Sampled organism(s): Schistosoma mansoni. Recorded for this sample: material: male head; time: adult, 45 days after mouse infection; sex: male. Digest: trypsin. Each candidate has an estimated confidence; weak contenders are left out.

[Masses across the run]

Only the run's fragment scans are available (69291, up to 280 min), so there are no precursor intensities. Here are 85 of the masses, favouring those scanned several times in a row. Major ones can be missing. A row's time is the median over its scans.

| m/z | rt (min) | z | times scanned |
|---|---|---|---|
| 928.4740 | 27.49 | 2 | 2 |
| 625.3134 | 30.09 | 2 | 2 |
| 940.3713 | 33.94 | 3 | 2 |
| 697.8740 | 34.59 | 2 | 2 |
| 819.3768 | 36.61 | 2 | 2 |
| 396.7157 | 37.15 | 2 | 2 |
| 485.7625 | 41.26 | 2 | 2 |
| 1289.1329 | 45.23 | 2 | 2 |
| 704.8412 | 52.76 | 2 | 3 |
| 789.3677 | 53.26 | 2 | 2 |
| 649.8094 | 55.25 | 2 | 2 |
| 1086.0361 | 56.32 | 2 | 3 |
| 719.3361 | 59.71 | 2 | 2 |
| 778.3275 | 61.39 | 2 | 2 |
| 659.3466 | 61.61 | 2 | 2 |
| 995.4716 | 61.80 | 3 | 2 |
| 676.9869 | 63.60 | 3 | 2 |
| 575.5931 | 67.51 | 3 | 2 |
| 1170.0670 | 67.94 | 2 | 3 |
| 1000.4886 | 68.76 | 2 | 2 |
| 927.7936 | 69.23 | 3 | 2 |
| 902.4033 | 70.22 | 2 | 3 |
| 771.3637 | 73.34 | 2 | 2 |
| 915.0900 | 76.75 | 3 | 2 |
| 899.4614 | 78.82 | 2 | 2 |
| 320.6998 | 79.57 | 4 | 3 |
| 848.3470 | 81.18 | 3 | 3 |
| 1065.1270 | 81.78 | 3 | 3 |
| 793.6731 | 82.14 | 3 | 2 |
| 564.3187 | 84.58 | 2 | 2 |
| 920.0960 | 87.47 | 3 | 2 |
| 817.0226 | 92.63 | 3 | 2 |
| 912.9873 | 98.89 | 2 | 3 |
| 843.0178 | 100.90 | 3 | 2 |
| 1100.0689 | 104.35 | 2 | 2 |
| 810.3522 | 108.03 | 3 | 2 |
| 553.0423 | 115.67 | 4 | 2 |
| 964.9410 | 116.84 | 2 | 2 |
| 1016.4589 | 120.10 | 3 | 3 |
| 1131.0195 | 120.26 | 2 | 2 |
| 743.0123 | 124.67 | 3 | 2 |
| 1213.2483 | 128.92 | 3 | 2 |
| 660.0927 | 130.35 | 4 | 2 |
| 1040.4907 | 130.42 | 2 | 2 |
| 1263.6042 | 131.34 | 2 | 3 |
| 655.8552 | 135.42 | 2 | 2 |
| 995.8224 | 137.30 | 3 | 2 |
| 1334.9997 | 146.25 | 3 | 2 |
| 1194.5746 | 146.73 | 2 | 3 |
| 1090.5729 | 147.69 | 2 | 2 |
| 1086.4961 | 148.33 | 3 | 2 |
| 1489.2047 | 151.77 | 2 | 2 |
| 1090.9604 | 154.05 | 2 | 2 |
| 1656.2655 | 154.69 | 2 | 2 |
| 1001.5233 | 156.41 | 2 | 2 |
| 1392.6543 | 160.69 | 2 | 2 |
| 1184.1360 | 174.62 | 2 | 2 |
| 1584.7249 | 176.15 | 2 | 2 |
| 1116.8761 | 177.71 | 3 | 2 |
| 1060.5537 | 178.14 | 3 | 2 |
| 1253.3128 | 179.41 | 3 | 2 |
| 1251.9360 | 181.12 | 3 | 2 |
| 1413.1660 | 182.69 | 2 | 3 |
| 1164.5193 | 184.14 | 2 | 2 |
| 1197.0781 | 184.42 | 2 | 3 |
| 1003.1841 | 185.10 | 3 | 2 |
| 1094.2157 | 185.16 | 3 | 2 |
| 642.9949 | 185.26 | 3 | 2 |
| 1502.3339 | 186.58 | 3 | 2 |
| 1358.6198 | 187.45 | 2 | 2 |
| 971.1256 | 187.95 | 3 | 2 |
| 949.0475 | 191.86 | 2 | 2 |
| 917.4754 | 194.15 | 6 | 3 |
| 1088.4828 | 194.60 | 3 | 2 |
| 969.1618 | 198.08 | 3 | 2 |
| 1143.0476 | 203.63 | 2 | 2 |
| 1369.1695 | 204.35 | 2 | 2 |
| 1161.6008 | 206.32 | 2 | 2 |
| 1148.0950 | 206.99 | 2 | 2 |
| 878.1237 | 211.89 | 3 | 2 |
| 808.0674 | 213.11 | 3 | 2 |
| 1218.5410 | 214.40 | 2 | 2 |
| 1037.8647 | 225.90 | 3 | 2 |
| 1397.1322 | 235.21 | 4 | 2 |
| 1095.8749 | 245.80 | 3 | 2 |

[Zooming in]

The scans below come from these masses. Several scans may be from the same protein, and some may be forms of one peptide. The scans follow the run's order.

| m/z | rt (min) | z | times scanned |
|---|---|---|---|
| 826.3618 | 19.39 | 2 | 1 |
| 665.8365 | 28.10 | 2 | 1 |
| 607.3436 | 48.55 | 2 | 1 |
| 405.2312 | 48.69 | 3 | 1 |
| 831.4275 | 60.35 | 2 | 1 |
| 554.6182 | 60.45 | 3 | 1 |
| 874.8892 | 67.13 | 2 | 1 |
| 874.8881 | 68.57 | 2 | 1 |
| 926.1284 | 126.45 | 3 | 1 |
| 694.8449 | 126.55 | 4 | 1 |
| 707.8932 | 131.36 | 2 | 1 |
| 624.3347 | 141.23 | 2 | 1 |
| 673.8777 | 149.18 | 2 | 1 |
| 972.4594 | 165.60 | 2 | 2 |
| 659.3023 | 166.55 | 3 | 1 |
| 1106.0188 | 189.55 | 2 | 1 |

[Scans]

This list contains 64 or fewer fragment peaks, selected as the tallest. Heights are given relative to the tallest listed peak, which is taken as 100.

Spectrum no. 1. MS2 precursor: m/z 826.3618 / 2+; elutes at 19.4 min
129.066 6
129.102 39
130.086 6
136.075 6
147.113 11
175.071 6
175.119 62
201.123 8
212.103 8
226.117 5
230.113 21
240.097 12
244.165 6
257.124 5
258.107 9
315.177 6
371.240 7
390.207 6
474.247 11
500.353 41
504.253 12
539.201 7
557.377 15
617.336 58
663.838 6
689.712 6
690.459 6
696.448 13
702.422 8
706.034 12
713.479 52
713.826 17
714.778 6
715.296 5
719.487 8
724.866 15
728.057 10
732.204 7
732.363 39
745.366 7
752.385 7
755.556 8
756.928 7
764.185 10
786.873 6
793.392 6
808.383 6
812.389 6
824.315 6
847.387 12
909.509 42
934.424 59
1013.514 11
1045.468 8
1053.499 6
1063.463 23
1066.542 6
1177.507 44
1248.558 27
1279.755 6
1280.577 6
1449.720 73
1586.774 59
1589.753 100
What each peak is:
175.119 y1
390.207 y3
504.253 y4
617.336 y5
732.363 y6
847.387 y7
934.424 y8
1063.463 y9
1177.507 y10
1248.558 y11
175.071 b2
258.107 b3-H2O
Suggested sequence: SSTQANESDDLNSQR (prob. 99%)

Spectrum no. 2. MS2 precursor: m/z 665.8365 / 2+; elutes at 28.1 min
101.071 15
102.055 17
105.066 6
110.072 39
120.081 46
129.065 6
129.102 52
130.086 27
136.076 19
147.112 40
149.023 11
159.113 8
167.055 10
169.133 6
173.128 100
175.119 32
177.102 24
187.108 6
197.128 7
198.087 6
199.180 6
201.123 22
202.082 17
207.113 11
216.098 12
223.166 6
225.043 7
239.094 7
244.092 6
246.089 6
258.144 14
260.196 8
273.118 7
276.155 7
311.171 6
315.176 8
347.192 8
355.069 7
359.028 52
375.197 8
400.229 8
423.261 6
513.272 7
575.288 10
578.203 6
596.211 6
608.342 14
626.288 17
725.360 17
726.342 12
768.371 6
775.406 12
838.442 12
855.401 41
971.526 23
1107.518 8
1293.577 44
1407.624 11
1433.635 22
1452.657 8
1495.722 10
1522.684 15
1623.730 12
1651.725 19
What each peak is:
175.119 y1
575.288 y6
775.406 y8
971.526 y10
202.082 b2
273.118 b3
Suggested sequence: SNASPVTVGGANTR (prob. 75%)

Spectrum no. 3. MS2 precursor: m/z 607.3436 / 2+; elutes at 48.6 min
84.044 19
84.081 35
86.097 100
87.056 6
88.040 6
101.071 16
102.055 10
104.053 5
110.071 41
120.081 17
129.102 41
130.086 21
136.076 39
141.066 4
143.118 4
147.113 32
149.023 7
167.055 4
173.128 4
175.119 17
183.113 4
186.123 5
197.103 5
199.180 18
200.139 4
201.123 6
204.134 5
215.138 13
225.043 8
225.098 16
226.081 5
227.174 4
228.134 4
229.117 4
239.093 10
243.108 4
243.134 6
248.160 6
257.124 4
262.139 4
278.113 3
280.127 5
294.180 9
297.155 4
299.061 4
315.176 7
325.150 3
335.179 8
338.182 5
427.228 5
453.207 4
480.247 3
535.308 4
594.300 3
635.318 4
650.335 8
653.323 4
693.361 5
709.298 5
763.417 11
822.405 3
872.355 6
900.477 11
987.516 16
What each peak is:
147.113 y1
248.160 y2
535.308 y5
650.335 y6
763.417 y7
900.477 y8
987.516 y9
227.174 b2
129.102 y1-H2O
130.086 y1-NH3
199.180 a2
338.182 int. ISH
453.207 int. SHLD
84.081 Imm-K-NH3
86.097 Imm-L/I
88.040 Imm-D
110.071 Imm-H
Suggested sequence: LISHLDSLSTK (prob. 99%)

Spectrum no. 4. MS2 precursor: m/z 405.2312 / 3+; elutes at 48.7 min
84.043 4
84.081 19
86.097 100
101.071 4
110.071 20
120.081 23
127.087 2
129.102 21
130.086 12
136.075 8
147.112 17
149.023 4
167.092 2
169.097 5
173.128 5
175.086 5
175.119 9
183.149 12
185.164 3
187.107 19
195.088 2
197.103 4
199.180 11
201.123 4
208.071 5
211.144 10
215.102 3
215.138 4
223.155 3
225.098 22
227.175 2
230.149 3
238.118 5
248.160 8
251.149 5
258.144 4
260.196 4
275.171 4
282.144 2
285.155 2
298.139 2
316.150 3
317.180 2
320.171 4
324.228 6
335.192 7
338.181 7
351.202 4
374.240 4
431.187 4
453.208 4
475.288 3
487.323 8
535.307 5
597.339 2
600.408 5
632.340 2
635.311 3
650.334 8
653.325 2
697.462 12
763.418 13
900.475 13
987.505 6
Same neutral mass as scan 3, in a different charge state and at about the same time. Recurring here: scan 3's b2, y1, y2, y5, y6, y7, y8 and y9.
What each peak is:
147.112 y1
248.160 y2
335.192 y3
535.307 y5
650.334 y6
763.418 y7
900.475 y8
987.505 y9
227.175 b2
129.102 y1-H2O
130.086 y1-NH3
230.149 y2-H2O
317.180 y3-H2O
199.180 a2
173.128 int. IS-CO
197.103 int. SH-CO
201.123 int. IS
223.155 int. HL-CO
225.098 int. SH
251.149 int. HL
298.139 int. LDS-H2O
316.150 int. LDS
320.171 int. ISH-H2O
338.181 int. ISH
453.208 int. SHLD
84.081 Imm-K-NH3
86.097 Imm-L/I
110.071 Imm-H
Suggested sequence: LISHLDSLSTK (prob. 99%)
Apparently also in the isolation window: IPIIVQK [z=2] - b2 211.144, y2 275.171, b3 324.228, y3 374.240, y4 487.323, y5 600.408, y6 697.462

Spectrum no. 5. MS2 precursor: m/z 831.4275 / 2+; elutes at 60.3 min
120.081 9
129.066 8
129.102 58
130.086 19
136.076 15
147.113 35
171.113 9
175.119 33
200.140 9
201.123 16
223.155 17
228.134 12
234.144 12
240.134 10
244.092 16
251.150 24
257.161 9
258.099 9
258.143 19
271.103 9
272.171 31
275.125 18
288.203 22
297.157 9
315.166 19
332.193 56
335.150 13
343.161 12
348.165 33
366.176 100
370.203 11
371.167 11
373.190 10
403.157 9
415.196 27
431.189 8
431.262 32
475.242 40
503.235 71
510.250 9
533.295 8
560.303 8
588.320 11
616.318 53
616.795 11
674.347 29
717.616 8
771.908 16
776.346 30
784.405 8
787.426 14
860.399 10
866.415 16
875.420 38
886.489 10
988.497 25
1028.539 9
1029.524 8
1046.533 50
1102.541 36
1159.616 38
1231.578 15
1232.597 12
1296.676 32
What each peak is:
147.113 y1
332.193 y3
431.262 y4
560.303 y5
674.347 y6
787.426 y7
886.489 y8
1046.533 y9
1159.616 y10
1296.676 y11
366.176 b3
503.235 b4
616.318 b5
776.346 b6
875.420 b7
988.497 b8
1102.541 b9
1231.578 b10
129.102 y1-H2O
130.086 y1-NH3
257.161 y2-H2O
258.143 y2-NH3
315.166 y3-NH3
348.165 b3-H2O
201.123 a2
475.242 a4
588.320 a5
200.140 int. IN-CO
223.155 int. LH-CO
228.134 int. IN
244.092 int. NE
251.150 int. LH
275.125 int. HH
343.161 int. NEV
373.190 int. IC(+57.02)V
510.250 int. HIC(+57.02)V
Suggested sequence: DLHHIC(+57.02)VINEVGQK (prob. 99%)

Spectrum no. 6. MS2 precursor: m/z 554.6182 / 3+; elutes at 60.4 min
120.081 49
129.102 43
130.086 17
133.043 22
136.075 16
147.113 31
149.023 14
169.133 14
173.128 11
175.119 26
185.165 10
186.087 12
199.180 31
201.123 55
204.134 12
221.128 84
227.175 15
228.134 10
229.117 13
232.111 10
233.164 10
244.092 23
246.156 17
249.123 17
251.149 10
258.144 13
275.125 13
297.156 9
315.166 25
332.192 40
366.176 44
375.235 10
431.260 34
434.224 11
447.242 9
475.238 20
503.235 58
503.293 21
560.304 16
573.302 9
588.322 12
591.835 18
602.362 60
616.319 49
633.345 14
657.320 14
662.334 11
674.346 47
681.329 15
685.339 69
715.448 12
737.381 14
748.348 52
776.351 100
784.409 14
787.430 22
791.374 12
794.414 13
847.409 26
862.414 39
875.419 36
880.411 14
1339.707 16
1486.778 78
Same neutral mass as scan 5, at another charge and at about the same time. Recurring here: that scan's b6, b7, y1, y3, y4, y5, y6 and y7.
What each peak is:
147.113 y1
332.192 y3
431.260 y4
560.304 y5
674.346 y6
787.430 y7
229.117 b2
366.176 b3
503.235 b4
616.319 b5
776.351 b6
875.419 b7
129.102 y1-H2O
130.086 y1-NH3
258.144 y2-NH3
315.166 y3-NH3
657.320 y6-NH3
685.339 b12-H2O(2+)
201.123 a2
475.238 a4
588.322 a5
186.087 int. GQ
228.134 int. IN
244.092 int. NE
251.149 int. LH
275.125 int. HH
133.043 Imm-C(cam)
Suggested sequence: DLHHIC(+57.02)VINEVGQK (prob. 99%)

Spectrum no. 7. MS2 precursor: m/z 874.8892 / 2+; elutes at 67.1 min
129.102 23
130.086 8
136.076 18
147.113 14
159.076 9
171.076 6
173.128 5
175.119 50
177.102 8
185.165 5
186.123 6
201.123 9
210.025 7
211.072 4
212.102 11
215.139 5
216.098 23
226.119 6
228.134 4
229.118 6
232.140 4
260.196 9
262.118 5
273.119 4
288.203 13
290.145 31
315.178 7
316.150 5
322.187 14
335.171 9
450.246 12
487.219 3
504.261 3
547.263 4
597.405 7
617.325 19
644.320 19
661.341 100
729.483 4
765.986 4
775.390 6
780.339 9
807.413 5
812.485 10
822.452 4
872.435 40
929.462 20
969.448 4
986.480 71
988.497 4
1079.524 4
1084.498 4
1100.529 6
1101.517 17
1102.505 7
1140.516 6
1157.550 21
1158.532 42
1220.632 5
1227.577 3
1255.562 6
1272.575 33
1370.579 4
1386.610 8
What each peak is:
175.119 y1
322.187 y2
450.246 y3
661.341 y5
775.390 y6
872.435 y7
929.462 y8
986.480 y9
1101.517 y10
1158.532 y11
1272.575 y12
1386.610 y13
159.076 b2
216.098 b3
547.263 y4-NH3
644.320 y5-NH3
969.448 y9-NH3
212.102 int. PN
262.118 int. FN
Suggested sequence: TGGFNNGN(+0.98)GGPNPNQFR (prob. 80%); else TGGFNN(+0.98)GNGGPNPNQFR (prob. 15%)

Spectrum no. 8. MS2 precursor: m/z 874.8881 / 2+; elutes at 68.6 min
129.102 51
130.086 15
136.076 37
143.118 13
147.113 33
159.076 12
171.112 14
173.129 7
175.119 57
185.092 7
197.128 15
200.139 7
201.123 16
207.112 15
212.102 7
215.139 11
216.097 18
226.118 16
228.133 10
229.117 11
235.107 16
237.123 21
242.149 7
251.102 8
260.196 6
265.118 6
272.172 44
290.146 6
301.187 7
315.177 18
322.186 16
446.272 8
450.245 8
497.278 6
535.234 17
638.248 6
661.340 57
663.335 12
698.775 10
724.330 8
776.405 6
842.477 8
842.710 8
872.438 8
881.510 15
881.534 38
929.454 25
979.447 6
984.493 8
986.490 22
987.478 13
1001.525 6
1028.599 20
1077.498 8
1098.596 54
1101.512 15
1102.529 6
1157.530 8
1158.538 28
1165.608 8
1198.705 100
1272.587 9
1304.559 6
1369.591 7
What each peak is:
175.119 y1
322.186 y2
450.245 y3
661.340 y5
872.438 y7
929.454 y8
986.490 y9
1101.512 y10
1158.538 y11
1272.587 y12
159.076 b2
216.097 b3
1369.591 y13-NH3
212.102 int. GGP
Suggested sequence: TGGFNNGN(+0.98)GGPNPNQFR (prob. 95%)

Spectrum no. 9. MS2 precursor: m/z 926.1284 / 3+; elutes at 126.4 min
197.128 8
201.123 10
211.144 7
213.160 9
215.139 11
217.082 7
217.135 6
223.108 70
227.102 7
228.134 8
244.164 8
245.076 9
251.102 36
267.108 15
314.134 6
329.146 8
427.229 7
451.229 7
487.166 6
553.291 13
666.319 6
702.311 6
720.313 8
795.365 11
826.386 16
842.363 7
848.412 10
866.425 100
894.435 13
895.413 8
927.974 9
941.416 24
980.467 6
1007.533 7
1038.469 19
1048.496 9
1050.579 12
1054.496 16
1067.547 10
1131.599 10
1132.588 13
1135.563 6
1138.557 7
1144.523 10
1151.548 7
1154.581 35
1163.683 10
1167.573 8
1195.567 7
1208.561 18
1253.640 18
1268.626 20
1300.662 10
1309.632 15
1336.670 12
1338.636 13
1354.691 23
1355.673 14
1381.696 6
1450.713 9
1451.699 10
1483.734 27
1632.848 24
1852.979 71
What each peak is:
553.291 y4
866.425 y7
1038.469 y9
1151.548 y10
1208.561 y11
1309.632 y12
1632.848 y15
251.102 b2
1144.523 b10
848.412 y7-H2O
1336.670 b12-H2O
1450.713 b13-NH3
223.108 a2
228.134 int. GLG
314.134 int. PSE
329.146 int. VND
720.313 int. PSEYKD
Suggested sequence: SYVNDVSIHEPILTGLGDPSEYKDK (prob. 90%)

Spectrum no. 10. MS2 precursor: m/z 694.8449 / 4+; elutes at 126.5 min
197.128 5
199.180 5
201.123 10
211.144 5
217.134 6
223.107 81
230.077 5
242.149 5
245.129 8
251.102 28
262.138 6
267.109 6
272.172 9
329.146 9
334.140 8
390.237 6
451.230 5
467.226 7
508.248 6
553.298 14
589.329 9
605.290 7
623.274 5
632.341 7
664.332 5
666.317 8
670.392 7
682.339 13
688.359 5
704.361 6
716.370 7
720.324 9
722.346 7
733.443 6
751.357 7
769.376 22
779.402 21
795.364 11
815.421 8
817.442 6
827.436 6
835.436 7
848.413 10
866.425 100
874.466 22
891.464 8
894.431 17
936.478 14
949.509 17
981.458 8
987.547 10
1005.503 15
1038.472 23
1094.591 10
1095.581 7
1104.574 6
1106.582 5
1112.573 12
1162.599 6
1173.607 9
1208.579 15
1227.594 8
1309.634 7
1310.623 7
The same neutral mass as scan 9, in a different charge state and at about the same time. The peaks in common include that scan's b2, y4, y7, y9, y11 and y12.
What each peak is:
262.138 y2
390.237 y3
553.298 y4
682.339 y5
769.376 y6
866.425 y7
981.458 y8
1038.472 y9
1208.579 y11
1309.634 y12
251.102 b2
508.248 b9(2+)
664.332 y5-H2O
751.357 y6-H2O
848.413 y7-H2O
223.107 a2
201.123 int. SI
211.144 int. PI
230.077 int. ND
267.109 int. HE
329.146 int. VND
467.226 int. SIHE
605.290 int. PSEYK
720.324 int. PSEYKD
Suggested sequence: SYVNDVSIHEPILTGLGDPSEYKDK (prob. 99%)

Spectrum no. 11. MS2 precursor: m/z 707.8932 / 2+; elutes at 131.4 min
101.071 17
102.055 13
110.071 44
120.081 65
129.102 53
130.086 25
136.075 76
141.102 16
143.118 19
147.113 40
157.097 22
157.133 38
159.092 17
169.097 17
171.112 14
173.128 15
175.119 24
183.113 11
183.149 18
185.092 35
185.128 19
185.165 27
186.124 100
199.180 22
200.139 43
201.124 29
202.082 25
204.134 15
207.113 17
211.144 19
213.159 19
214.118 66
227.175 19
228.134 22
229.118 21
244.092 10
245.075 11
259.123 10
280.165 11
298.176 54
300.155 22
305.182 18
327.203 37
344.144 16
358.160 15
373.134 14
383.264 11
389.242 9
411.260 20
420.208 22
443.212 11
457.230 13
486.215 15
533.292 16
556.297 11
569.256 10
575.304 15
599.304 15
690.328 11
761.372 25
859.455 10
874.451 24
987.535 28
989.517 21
What each peak is:
147.113 y1
204.134 y2
305.182 y3
420.208 y4
533.292 y5
989.517 y9
214.118 b2
327.203 b3
129.102 y1-H2O
130.086 y1-NH3
186.124 a2
344.144 int. VED
358.160 int. EDI
443.212 int. VVED
457.230 int. VEDI
102.055 Imm-E
Suggested sequence: NVLVVEDIIDTGK (prob. 99%)

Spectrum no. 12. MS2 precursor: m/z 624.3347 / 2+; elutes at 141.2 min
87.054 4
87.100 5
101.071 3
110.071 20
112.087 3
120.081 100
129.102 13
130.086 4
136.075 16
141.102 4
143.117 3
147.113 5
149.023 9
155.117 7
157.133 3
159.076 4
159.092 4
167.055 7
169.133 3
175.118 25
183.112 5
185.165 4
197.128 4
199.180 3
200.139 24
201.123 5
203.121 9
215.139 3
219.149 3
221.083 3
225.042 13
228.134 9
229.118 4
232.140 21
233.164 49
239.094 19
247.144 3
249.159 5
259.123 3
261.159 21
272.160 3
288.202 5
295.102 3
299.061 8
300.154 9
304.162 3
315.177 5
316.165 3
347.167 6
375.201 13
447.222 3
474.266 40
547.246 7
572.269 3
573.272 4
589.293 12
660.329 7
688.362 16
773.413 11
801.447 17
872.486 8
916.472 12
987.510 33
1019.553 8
What each peak is:
175.118 y1
304.162 y2
474.266 y4
589.293 y5
688.362 y6
801.447 y7
916.472 y8
987.510 y9
261.159 b2
447.222 b4
572.269 y5-NH3
233.164 a2
201.123 int. DL-CO
229.118 int. DL
300.154 int. LAD
112.087 Imm-R-NH3
120.081 Imm-F
Suggested sequence: FLADLVDGLER (prob. 99%)

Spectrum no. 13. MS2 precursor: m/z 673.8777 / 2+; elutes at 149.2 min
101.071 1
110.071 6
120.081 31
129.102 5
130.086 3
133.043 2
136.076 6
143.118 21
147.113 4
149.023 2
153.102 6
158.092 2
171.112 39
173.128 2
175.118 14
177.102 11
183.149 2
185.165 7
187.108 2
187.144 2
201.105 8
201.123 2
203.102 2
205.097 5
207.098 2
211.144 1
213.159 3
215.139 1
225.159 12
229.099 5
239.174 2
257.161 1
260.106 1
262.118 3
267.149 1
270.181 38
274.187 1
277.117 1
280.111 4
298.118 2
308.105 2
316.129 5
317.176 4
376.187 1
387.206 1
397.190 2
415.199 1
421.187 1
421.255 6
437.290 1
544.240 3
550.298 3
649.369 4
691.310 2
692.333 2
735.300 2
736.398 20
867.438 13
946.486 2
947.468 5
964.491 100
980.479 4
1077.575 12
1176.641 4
What each peak is:
175.118 y1
274.187 y2
421.255 y3
550.298 y4
649.369 y5
736.398 y6
867.438 y7
964.491 y8
1077.575 y9
1176.641 y10
171.112 b2
270.181 b3
158.092 y1-NH3
257.161 y2-NH3
946.486 y8-H2O
947.468 y8-NH3
153.102 b2-H2O
143.118 a2
183.149 int. LP-CO
185.165 int. IV-CO
187.108 int. SV
201.105 int. PM-CO
211.144 int. LP
213.159 int. IV
229.099 int. PM
277.117 int. EF
316.129 int. PMS
376.187 int. VEF
415.199 int. PMSV
544.240 int. PMSVE
691.310 int. PMSVEF
120.081 Imm-F
Suggested sequence: GIVLPMSVEFVR (prob. 99%)

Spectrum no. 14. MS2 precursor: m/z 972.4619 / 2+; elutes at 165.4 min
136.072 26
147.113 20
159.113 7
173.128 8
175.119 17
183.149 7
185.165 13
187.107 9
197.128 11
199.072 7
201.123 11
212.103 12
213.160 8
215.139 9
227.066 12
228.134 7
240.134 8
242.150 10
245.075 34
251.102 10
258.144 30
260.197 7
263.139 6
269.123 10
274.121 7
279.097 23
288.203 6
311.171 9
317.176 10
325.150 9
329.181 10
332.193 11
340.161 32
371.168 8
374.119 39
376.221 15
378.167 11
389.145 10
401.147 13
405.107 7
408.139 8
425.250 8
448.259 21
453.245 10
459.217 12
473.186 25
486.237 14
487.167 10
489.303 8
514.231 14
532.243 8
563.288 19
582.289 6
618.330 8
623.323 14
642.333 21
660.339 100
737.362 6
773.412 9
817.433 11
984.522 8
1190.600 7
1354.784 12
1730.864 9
What each peak is:
147.113 y1
260.197 y2
448.259 y4
563.288 y5
660.339 y6
279.097 b2
408.139 b3
251.102 a2
376.221 int. YVL
378.167 int. DYV
401.147 int. PN(+0.98)GM
405.107 int. DEC(+57.02)
489.303 int. YVLI
514.231 int. PN(+0.98)GMI
Suggested sequence: YDEC(+57.02)LDYVLIPN(+0.98)GMIK (prob. 99%)

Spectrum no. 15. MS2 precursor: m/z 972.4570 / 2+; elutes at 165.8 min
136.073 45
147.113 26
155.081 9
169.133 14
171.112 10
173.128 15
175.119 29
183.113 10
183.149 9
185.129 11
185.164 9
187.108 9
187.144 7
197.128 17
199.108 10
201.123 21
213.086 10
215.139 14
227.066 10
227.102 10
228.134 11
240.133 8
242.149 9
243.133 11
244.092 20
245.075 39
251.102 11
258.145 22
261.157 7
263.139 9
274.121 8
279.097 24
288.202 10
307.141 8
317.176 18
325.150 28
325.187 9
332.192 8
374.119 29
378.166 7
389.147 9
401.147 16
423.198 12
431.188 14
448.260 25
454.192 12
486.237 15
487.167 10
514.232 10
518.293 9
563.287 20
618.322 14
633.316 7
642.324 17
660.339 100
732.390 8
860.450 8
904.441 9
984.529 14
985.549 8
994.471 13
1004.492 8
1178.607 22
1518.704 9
The same precursor as scan 14 and at about the same time. Recurring here: scan 14's b2, y1, y4, y5 and y6.
What each peak is:
147.113 y1
448.260 y4
563.287 y5
660.339 y6
279.097 b2
251.102 a2
378.166 int. DYV
389.147 int. C(+57.02)LD
401.147 int. PN(+0.98)GM
514.232 int. PN(+0.98)GMI
136.073 Imm-Y
Suggested sequence: YDEC(+57.02)LDYVLIPN(+0.98)GMIK (prob. 70%)

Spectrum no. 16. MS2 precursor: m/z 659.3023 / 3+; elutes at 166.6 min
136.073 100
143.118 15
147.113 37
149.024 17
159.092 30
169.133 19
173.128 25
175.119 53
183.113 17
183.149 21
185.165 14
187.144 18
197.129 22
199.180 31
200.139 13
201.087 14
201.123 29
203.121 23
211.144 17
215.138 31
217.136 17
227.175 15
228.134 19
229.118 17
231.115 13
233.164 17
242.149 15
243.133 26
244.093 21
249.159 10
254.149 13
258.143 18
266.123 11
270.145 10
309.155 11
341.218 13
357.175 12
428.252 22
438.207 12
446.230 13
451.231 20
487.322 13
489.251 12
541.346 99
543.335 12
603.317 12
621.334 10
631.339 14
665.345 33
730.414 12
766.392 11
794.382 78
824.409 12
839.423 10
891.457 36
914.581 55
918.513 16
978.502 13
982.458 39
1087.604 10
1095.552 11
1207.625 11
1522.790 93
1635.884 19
What each peak is: none made
Suggested sequence: unknown

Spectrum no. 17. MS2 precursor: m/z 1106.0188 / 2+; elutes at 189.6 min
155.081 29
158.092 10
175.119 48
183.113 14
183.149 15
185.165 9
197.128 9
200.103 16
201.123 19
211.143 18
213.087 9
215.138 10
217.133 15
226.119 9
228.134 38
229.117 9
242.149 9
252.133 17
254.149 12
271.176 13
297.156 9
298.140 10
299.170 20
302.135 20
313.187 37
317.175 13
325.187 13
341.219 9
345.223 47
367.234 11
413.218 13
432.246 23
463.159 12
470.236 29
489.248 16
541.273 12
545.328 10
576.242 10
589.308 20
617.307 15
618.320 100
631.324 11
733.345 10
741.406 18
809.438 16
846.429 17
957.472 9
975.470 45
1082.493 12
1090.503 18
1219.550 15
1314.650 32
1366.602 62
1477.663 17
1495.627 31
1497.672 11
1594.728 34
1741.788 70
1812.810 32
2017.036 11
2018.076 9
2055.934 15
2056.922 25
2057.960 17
What each peak is:
175.119 y1
345.223 y3
618.320 y6
733.345 y7
846.429 y8
975.470 y9
1090.503 y10
1219.550 y11
1366.602 y12
1495.627 y13
1594.728 y14
1741.788 y15
1812.810 y16
2056.922 y18
155.081 b2
252.133 b3
470.236 b5
617.307 b6
158.092 y1-NH3
957.472 y9-H2O
1477.663 y13-H2O
589.308 a6
201.123 int. VE-CO
229.117 int. VE
413.218 int. PPFA
Suggested sequence: GPPFAFVEFEDELDASDAVR (prob. 99%)

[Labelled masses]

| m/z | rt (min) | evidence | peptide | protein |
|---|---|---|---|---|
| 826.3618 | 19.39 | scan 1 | SSTQANESDDLNSQR | YTH domain-containing protein (A0A3Q0KD48) |
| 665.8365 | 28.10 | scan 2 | SNASPVTVGGANTR (uncertain) | YTH domain-containing protein (A0A3Q0KD48), if the peptide is right |
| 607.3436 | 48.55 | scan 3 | LISHLDSLSTK | HGPRT |
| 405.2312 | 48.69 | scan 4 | LISHLDSLSTK | HGPRT |
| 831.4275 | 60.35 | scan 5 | DLHHIC(+57.02)VINEVGQK | HGPRT |
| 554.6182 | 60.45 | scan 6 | DLHHIC(+57.02)VINEVGQK | HGPRT |
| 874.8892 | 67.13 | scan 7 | TGGFNNGN(+0.98)GGPNPNQFR (site uncertain) | Arginine/serine-rich splicing factor, putative (A0A5K4F676) |
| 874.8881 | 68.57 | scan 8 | TGGFNNGN(+0.98)GGPNPNQFR | Arginine/serine-rich splicing factor, putative (A0A5K4F676) |
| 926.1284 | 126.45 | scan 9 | SYVNDVSIHEPILTGLGDPSEYKDK | HGPRT |
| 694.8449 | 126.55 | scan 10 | SYVNDVSIHEPILTGLGDPSEYKDK | HGPRT |
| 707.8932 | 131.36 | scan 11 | NVLVVEDIIDTGK | HGPRT |
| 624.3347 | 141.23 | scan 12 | FLADLVDGLER | HGPRT |
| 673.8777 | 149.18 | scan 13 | GIVLPMSVEFVR | HGPRT |
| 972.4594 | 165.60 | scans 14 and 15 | YDEC(+57.02)LDYVLIPN(+0.98)GMIK | HGPRT |
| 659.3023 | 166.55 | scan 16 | not assigned | - |
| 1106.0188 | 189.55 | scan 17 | GPPFAFVEFEDELDASDAVR | Arginine/serine-rich splicing factor, putative (A0A5K4F676) |

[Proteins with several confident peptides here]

- Scans 3, 4, 5, 6, 9, 10, 11, 12, 13 and 14: 7 peptides of Hypoxanthine-guanine phosphoribosyltransferase (HGPRT, P09383). These scans cover residues 85-100, 134-144, 150-161, 164-201, 206-216 and 260-273 of its 284 residues. Scan 15 may belong here too.
- Scans 7, 8 and 17: 2 peptides of Arginine/serine-rich splicing factor, putative (A0A5K4F676). These scans cover residues 44-63 and 82-98 of its 224 residues.